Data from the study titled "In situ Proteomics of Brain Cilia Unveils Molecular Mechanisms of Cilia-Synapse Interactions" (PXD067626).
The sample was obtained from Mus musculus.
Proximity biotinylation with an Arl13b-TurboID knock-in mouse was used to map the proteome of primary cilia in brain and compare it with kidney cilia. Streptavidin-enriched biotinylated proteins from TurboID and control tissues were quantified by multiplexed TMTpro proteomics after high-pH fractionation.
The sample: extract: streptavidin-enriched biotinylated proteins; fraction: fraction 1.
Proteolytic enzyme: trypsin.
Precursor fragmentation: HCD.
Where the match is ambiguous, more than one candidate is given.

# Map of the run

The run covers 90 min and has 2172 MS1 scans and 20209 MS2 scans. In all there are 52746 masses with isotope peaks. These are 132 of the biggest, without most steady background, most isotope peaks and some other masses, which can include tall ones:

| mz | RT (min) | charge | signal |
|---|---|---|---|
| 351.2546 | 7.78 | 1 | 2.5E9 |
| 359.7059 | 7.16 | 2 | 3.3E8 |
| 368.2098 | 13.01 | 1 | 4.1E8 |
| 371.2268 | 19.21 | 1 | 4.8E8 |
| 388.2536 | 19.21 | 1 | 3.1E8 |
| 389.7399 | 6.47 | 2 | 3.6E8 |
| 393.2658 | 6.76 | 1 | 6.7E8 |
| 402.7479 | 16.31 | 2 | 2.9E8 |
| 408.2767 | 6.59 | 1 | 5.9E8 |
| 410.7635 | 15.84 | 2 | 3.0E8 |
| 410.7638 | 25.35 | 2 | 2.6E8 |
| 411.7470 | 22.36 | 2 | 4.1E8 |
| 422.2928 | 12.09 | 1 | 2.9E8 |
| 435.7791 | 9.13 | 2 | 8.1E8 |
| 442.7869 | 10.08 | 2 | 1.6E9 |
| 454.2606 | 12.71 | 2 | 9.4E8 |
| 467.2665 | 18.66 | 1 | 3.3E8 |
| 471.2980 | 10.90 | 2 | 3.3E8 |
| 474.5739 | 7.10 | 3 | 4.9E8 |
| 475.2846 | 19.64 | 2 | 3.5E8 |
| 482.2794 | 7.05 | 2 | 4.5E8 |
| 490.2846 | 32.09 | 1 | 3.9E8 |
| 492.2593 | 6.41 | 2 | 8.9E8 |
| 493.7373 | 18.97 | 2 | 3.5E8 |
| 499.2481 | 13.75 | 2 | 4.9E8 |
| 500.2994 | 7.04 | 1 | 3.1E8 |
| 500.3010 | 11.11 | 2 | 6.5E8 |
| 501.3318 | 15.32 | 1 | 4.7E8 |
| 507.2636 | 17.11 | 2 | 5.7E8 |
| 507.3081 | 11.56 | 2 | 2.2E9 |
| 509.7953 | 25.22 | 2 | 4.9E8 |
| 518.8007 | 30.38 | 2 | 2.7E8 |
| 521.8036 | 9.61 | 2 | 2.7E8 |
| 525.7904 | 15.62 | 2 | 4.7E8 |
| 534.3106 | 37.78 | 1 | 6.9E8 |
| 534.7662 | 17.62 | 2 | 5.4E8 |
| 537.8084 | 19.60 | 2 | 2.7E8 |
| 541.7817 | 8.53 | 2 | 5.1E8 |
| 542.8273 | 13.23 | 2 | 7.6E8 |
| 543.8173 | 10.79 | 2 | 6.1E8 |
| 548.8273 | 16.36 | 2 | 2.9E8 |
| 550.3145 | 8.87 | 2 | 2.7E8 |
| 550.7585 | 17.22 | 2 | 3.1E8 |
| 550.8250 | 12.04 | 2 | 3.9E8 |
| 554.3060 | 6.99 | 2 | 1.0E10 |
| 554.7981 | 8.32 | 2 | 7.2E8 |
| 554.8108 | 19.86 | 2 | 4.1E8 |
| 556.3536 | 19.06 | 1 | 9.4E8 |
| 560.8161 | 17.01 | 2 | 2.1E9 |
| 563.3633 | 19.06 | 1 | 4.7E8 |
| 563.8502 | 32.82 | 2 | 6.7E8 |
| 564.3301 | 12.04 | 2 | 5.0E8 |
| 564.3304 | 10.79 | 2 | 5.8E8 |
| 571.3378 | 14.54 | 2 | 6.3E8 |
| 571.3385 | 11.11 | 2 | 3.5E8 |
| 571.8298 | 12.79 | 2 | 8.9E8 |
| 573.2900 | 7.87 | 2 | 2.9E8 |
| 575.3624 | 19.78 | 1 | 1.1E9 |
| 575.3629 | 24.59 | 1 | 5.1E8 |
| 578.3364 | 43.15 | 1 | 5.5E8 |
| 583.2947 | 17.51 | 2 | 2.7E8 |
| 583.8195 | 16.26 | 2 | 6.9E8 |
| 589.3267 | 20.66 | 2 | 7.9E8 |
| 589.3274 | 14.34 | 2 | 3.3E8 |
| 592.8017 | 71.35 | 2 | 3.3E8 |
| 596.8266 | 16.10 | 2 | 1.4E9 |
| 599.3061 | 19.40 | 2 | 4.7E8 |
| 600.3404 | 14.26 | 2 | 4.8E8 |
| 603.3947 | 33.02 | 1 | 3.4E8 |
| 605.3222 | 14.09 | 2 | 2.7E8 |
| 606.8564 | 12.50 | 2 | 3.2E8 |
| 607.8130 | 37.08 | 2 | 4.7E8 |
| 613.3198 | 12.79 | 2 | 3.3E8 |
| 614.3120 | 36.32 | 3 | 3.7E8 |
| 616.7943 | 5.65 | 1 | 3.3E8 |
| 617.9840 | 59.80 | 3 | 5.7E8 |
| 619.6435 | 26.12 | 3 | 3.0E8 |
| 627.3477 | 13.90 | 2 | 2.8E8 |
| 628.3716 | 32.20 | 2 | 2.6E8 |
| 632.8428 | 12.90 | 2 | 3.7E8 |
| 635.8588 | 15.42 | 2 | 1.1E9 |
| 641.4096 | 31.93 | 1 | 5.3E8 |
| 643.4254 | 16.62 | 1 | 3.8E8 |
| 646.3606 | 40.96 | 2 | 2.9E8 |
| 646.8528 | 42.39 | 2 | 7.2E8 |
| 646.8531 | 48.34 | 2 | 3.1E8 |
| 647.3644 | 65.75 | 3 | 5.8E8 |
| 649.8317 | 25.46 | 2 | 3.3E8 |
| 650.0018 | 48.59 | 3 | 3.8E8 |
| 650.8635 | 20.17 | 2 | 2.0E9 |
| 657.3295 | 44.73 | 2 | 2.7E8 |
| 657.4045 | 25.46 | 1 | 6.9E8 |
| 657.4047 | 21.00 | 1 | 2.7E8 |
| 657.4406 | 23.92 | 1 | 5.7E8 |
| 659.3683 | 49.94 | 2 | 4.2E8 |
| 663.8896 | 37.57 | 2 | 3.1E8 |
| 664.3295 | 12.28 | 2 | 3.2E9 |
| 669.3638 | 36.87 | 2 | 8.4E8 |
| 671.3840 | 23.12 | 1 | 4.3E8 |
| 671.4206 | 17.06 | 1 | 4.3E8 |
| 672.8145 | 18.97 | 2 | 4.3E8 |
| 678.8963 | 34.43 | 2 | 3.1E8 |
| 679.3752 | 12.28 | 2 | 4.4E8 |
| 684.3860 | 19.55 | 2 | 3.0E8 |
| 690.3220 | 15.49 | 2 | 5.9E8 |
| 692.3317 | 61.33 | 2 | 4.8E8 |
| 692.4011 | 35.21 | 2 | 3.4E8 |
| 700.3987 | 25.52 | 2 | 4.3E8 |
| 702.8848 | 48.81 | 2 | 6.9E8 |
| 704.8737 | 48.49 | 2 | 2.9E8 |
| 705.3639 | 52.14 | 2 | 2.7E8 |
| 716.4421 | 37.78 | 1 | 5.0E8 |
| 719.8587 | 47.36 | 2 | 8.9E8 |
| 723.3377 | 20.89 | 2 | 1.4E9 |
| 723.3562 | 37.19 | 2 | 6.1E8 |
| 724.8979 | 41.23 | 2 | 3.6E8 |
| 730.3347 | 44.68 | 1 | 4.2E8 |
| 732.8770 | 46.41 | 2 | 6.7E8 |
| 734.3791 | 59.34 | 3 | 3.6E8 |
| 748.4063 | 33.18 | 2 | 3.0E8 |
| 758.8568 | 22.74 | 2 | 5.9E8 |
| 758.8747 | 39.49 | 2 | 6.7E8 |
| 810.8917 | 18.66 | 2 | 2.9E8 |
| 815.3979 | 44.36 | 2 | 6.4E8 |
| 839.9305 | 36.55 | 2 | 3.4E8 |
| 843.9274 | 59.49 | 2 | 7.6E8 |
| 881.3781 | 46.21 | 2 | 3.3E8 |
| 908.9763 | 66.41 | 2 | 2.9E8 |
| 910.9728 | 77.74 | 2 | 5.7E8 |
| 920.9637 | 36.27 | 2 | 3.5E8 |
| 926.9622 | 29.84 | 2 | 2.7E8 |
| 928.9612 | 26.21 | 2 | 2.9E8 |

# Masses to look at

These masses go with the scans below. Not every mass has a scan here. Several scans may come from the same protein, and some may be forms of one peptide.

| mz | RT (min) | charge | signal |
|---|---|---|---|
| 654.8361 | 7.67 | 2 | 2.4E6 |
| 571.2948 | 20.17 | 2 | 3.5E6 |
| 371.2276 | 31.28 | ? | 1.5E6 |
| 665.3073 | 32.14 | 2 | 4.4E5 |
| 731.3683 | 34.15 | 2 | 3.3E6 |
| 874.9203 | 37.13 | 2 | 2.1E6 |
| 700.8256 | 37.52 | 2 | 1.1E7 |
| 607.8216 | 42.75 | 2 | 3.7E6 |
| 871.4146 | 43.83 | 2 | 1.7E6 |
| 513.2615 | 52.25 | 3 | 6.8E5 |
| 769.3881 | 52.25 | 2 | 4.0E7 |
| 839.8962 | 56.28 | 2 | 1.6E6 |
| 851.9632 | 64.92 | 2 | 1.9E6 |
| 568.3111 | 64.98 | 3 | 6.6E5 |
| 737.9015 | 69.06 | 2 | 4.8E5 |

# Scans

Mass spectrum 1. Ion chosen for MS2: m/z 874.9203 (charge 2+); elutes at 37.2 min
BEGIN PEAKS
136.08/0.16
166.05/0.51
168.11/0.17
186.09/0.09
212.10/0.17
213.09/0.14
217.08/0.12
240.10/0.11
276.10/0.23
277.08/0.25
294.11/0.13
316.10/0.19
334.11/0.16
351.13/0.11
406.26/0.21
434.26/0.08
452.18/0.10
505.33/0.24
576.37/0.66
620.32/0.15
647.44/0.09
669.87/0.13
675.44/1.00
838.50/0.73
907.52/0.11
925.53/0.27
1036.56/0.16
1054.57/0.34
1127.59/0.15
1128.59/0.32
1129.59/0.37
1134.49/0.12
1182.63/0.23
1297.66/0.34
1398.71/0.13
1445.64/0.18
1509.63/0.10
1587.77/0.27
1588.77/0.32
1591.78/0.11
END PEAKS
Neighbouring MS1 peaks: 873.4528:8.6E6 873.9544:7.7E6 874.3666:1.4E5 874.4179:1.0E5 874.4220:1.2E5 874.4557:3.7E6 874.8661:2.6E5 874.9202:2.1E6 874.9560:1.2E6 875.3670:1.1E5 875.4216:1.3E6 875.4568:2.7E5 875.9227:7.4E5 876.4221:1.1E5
Fragment ions:
  136.08 immonium Y
  166.05 y1+
  186.09 internal GQ
  217.08 internal SE
  276.10 y2-H2O+
  277.08 y2-NH3+
  294.11 y2+
  334.11 y3-NH3+
  351.13 y3+
  406.26 b1+
  452.18 y4+
  505.33 b2+
  576.37 b3+
  647.44 a4+
  675.44 b4+
  838.50 b5+
  907.52 b6-H2O+
  925.53 b6+
  1036.56 b7-H2O+
  1054.57 b7+
  1182.63 b8+
  1297.66 b9+
  1398.71 b10+
Proposed peptide: (+304.21)-TVAVYSEQDTGQM(+15.99) (confidence 99%)

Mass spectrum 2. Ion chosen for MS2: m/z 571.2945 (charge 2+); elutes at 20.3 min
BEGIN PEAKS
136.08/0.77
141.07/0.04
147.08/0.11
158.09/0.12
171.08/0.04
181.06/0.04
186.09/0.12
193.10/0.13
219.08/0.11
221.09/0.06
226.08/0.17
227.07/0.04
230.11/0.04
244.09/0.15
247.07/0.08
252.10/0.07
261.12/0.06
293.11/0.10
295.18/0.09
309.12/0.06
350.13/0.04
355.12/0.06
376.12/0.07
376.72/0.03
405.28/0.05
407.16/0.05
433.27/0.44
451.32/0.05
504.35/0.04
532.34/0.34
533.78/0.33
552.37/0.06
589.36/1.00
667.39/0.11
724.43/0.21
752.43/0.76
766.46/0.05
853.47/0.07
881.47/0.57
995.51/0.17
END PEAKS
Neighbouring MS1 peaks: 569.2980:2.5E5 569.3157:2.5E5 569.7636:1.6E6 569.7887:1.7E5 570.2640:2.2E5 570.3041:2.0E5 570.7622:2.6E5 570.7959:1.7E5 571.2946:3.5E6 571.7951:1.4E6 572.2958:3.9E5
Fragment ions:
  136.08 immonium Y
  147.08 y2+
  158.09 internal NA-CO
  186.09 internal NA
  193.10 internal GY-CO
  221.09 internal GY
  244.09 y3-NH3+
  261.12 y3+
  293.11 internal YE
  350.13 internal GYE
  405.28 a1+
  407.16 internal YEN
  433.27 b1+
  504.35 a2+
  532.34 b2+
  589.36 b3+
  724.43 a4+
  752.43 b4+
  853.47 a5+
  881.47 b5+
  995.51 b6+
Proposed peptide: (+304.21)-QVGYENAG (confidence 99%)

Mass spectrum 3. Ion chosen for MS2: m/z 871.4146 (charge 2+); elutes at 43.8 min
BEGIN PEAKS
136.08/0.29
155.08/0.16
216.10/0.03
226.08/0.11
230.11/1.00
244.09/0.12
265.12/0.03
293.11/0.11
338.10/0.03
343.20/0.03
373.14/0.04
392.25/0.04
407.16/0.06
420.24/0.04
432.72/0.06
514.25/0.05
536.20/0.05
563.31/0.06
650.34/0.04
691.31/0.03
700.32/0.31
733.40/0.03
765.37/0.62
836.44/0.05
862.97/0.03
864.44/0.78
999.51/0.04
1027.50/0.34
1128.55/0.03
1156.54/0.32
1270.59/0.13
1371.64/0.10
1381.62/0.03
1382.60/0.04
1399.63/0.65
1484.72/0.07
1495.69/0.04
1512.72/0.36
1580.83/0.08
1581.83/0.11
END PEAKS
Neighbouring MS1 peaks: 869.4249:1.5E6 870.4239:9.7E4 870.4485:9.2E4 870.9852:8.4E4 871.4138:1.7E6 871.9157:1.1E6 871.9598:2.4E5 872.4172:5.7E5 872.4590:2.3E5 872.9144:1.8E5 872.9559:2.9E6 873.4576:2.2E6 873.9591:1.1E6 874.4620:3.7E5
Fragment ions:
  136.08 immonium Y
  155.08 internal PG
  216.10 internal EN-CO
  226.08 internal EN-H2O
  230.11 y3+
  244.09 internal EN
  265.12 internal YE-CO
  293.11 internal YE
  343.20 y4+
  373.14 internal ENE
  392.25 b1+
  407.16 internal YEN
  536.20 internal YENE
  563.31 b3+
  650.34 b4+
  765.37 b5+
  836.44 a6+
  864.44 b6+
  999.51 a7+
  1027.50 b7+
  1128.55 a8+
  1156.54 b8+
  1270.59 b9+
  1371.64 a10+
  1381.62 b10-H2O+
  1382.60 b10-NH3+
  1399.63 b10+
  1484.72 a11+
  1495.69 b11-NH3+
  1512.72 b11+
Proposed peptide: (+304.21)-SGNSDVYENEIPGG (confidence 99%)

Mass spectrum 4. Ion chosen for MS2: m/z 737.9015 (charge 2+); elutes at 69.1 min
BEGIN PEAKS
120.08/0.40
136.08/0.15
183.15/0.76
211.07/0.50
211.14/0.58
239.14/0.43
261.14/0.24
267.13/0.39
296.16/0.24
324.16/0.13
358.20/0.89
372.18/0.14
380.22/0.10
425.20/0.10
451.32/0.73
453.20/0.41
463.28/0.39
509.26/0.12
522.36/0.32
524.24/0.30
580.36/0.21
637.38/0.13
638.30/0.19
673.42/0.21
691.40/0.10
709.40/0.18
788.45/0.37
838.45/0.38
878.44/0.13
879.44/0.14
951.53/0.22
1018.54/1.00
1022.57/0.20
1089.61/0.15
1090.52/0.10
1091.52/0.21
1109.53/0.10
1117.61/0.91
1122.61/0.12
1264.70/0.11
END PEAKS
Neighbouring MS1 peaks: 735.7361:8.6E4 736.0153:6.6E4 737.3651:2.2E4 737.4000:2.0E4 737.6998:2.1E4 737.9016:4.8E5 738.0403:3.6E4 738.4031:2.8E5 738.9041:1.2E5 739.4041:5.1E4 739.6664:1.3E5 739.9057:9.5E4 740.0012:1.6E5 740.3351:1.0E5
Fragment ions:
  261.14 y2+
  358.20 y3+
  463.28 b2+
  673.42 b4+
  788.45 b5+
  1018.54 b7+
  1089.61 a8+
  1117.61 b8+
Proposed peptide: (+304.21)-GTPLDTEVPLE (confidence 99%)

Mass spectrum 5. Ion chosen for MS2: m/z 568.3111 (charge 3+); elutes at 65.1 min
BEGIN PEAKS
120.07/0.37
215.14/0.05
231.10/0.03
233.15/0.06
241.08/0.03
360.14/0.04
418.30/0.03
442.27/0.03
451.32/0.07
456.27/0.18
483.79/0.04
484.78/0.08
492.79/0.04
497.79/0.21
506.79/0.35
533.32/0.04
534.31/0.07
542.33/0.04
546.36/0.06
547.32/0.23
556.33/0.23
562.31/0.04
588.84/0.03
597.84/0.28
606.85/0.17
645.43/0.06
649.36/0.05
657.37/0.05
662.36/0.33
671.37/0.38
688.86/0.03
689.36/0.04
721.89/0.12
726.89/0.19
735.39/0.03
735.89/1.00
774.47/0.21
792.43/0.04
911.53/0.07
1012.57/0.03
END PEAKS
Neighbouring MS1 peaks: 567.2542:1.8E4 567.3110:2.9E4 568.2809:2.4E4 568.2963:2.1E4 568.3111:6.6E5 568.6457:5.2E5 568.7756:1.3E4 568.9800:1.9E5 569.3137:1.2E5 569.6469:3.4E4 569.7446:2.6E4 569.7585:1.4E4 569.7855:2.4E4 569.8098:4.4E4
Fragment ions:
  120.07 y1+
  215.14 y2-H2O+
  231.10 internal TE
  233.15 y2+
  360.14 internal TEE
  418.30 b1+
  456.27 b5++
  497.79 b6-H2O++
  506.79 b6++
  546.36 b2+
  547.32 b7-H2O++
  556.33 b7++
  562.31 precursor-H2O+++
  597.84 b8-H2O++
  606.85 b8++
  645.43 b3+
  662.36 b9-H2O++
  671.37 b9++
  726.89 b10-H2O++
  735.89 b10++
  774.47 b4+
  792.43 b11++
  911.53 b5+
  1012.57 b6+
Proposed peptide: (+304.21)-LQVEHTVTEEIT (confidence 99%)

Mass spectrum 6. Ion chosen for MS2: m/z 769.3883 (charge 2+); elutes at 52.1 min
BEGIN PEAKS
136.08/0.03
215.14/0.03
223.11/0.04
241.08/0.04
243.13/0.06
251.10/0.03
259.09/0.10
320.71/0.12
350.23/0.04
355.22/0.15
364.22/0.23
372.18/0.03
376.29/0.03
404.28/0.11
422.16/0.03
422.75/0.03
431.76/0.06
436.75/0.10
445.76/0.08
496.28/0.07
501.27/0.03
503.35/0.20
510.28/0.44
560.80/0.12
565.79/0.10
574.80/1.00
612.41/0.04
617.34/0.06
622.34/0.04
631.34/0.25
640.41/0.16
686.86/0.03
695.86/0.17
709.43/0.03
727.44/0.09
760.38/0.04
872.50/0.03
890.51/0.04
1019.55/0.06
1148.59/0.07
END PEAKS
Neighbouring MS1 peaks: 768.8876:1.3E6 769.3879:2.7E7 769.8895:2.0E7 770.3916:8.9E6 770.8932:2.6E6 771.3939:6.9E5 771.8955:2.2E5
Fragment ions:
  136.08 immonium Y
  215.14 internal EL-CO
  223.11 internal SY-CO
  243.13 internal EL
  251.10 internal SY
  259.09 y2-H2O+
  372.18 y3-H2O+
  376.29 a1+
  404.28 b1+
  422.16 internal YEE
  436.75 b5-H2O++
  445.76 b5++
  501.27 b6-H2O++
  503.35 b2+
  510.28 b6++
  565.79 b7-H2O++
  574.80 b7++
  612.41 a3+
  622.34 b8-H2O++
  631.34 b8++
  640.41 b3+
  686.86 b9-H2O++
  695.86 b9++
  709.43 b4-H2O+
  727.44 b4+
  760.38 precursor-H2O++
  872.50 b5-H2O+
  890.51 b5+
  1019.55 b6+
  1148.59 b7+
Proposed peptide: (+304.21)-VVHSYEELEE (confidence 99%)

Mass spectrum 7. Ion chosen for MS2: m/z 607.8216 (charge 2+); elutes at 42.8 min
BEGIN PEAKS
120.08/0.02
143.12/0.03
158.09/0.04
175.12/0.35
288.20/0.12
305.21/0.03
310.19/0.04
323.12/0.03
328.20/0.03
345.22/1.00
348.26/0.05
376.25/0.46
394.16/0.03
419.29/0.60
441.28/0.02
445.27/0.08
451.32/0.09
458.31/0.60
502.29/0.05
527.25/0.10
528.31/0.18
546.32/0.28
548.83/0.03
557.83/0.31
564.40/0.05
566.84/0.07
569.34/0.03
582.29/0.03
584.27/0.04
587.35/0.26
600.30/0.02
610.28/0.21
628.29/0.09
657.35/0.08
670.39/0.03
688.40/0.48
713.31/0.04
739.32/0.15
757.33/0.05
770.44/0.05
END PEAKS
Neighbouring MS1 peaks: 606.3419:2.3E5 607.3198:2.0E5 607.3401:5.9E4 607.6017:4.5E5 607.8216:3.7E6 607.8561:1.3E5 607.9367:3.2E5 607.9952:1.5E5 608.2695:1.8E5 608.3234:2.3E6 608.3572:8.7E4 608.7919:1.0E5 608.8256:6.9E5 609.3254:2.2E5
Fragment ions:
  158.09 y1-NH3+
  175.12 y1+
  288.20 y2+
  305.21 whole tag
  328.20 y3-NH3+
  345.22 y3+
  348.26 a1+
  376.25 b1+
  441.28 y4-NH3+
  458.31 y4+
  527.25 b2+
  569.34 y5-H2O+
  587.35 y5+
  600.30 a3+
  610.28 b3-H2O+
  628.29 b3+
  670.39 y6-H2O+
  688.40 y6+
  739.32 b4-H2O+
  757.33 b4+
Proposed peptide: (+304.21)-AC(+47.98)TELGIR (confidence 90%)

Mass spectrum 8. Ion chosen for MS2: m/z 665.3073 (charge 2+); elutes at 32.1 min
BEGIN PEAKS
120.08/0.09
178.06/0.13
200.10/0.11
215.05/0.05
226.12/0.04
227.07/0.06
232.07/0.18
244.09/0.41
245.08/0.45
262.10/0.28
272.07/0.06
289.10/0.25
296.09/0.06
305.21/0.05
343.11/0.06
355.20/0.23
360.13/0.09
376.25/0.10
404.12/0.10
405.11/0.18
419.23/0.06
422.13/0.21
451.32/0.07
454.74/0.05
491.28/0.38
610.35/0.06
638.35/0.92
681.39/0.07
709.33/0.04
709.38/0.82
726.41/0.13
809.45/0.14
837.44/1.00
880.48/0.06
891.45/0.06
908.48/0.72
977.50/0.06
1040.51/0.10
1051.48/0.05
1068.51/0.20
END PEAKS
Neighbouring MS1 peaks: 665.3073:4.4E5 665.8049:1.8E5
Fragment ions:
  120.08 immonium F
  200.10 internal AQ
  232.07 internal AC(+57.02)
  244.09 y2-H2O+
  245.08 y2-NH3+
  262.10 y2+
  289.10 internal C(+57.02)Q
  305.21 whole tag
  360.13 internal QAC(+57.02)
  376.25 b1+
  404.12 y3-H2O+
  405.11 y3-NH3+
  422.13 y3+
  491.28 b2+
  610.35 a3+
  638.35 b3+
  681.39 a4+
  709.38 b4+
  809.45 a5+
  837.44 b5+
  880.48 a6+
  891.45 b6-NH3+
  908.48 b6+
  1040.51 a7+
  1051.48 b7-NH3+
  1068.51 b7+
Proposed peptide: (+304.21)-ADFAQAC(+57.02)QD (confidence 99%)

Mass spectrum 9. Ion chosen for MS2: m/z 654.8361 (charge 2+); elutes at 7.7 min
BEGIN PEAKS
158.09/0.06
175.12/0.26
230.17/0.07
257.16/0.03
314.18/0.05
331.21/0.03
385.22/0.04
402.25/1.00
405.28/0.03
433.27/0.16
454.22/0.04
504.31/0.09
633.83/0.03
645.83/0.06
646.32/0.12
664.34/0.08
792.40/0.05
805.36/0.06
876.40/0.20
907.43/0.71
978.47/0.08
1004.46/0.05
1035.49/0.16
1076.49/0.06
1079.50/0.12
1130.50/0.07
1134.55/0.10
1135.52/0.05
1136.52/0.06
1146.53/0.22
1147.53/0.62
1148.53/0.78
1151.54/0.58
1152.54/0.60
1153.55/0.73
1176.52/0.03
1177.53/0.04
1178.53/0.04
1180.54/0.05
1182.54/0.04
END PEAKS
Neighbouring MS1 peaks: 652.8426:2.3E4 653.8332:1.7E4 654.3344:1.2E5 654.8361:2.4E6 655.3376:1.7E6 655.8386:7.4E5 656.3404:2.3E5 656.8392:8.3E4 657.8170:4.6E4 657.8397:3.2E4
Fragment ions:
  158.09 y1-NH3+
  175.12 y1+
  257.16 y2-NH3+
  314.18 y3-NH3+
  331.21 y3+
  385.22 y4-NH3+
  402.25 y4+
  405.28 a1+
  433.27 b1+
  504.31 b2+
  645.83 precursor-H2O++
  646.32 precursor-NH3++
  664.34 b3+
  792.40 b4+
  805.36 y7+
  876.40 y8+
  907.43 b5+
  978.47 b6+
  1035.49 b7+
  1134.55 b8+
Proposed peptide: (+304.21)-QAC(+57.02)QDAGVR (confidence 99%)

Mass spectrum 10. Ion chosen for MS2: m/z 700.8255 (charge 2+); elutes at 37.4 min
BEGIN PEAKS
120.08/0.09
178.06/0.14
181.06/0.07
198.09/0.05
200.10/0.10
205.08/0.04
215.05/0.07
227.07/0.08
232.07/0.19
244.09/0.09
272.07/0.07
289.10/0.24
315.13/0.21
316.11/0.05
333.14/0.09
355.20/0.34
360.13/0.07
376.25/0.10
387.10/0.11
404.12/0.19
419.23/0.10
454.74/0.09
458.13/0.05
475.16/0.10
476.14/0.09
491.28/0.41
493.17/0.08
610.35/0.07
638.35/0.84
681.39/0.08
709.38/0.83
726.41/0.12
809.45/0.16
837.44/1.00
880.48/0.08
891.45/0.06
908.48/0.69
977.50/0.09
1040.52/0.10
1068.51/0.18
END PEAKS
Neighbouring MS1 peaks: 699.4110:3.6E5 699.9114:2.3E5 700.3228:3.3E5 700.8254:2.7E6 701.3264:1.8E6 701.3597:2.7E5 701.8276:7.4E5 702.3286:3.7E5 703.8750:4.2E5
Relative to scan 8, the neutral mass is about 71.04 Da heavier. Recurring here: that scan's b1+, b2+, b3+, b4+, b5+, b6+ and b7+. Moved by the same mass: scan 8's y2+ to 333.14 (y3+ here), y3+ to 493.17 (y4+ here).
Fragment ions:
  120.08 immonium F
  200.10 internal AQ
  205.08 y2+
  232.07 internal AC(+57.02)
  244.09 internal QD
  289.10 internal C(+57.02)Q
  315.13 y3-H2O+
  316.11 y3-NH3+
  333.14 y3+
  360.13 internal QAC(+57.02)
  376.25 b1+
  404.12 internal C(+57.02)QD
  475.16 y4-H2O+
  476.14 y4-NH3+
  491.28 b2+
  493.17 y4+
  610.35 a3+
  638.35 b3+
  681.39 a4+
  709.38 b4+
  809.45 a5+
  837.44 b5+
  880.48 a6+
  891.45 b6-NH3+
  908.48 b6+
  1040.52 a7+
  1068.51 b7+
Proposed peptide: (+304.21)-ADFAQAC(+57.02)QDA (confidence 99%)

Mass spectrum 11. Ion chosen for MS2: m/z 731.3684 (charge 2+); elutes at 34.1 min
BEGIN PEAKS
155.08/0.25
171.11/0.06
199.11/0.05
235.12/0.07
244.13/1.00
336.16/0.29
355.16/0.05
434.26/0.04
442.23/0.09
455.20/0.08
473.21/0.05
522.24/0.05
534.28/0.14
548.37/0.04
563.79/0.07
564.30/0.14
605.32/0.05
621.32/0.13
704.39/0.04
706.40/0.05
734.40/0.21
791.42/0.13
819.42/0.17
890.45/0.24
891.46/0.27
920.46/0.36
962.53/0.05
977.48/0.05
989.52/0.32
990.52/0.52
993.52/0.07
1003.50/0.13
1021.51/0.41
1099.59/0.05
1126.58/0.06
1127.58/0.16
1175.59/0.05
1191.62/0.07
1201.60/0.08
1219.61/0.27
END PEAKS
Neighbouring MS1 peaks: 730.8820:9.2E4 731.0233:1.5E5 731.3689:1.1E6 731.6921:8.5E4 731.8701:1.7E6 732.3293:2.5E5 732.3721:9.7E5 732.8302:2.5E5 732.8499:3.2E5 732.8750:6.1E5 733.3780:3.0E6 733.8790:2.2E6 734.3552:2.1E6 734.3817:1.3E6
Fragment ions:
  336.16 y3+
  434.26 b1+
  455.20 y4-H2O+
  473.21 y4+
  563.79 b8++
  605.32 b3+
  704.39 b4+
  791.42 a5+
  819.42 b5+
  890.45 b6+
  891.46 b6+ iso1
  989.52 b7+
  1126.58 b8+
Proposed peptide: (+304.21)-ENGVDAVHPGY (confidence 99%)

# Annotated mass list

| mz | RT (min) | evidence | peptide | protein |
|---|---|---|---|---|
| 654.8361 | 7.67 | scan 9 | (+304.21)-QAC(+57.02)QDAGVR | Pc |
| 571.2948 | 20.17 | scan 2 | (+304.21)-QVGYENAG | Pc |
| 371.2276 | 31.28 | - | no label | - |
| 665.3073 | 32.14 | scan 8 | (+304.21)-ADFAQAC(+57.02)QD | Pc |
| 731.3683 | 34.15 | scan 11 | (+304.21)-ENGVDAVHPGY | Pc |
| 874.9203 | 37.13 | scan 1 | (+304.21)-TVAVYSEQDTGQM(+15.99) | Pc |
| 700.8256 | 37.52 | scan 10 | (+304.21)-ADFAQAC(+57.02)QDA | Pc |
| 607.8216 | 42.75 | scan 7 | (+304.21)-AC(+47.98)TELGIR | Pc |
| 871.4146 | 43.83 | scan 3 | (+304.21)-SGNSDVYENEIPGG | Pc |
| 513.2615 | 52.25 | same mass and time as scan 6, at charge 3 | (+304.21)-VVHSYEELEE | Pc |
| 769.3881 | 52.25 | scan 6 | (+304.21)-VVHSYEELEE | Pc |
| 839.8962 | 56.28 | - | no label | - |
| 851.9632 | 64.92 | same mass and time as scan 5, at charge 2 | (+304.21)-LQVEHTVTEEIT | Pc |
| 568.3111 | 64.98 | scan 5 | (+304.21)-LQVEHTVTEEIT | Pc |
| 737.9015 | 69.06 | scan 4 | (+304.21)-GTPLDTEVPLE | Pc |

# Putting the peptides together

- Scans 1, 2, 3, 4, 5, 6, 7, 8, 9, 10 and 11: 11 peptides of Pyruvate carboxylase, mitochondrial (Pc, Q05920). These scans cover residues 55-75, 108-118, 125-137, 206-215, 301-308, 329-340, 819-829 and 856-869 of its 1178 residues.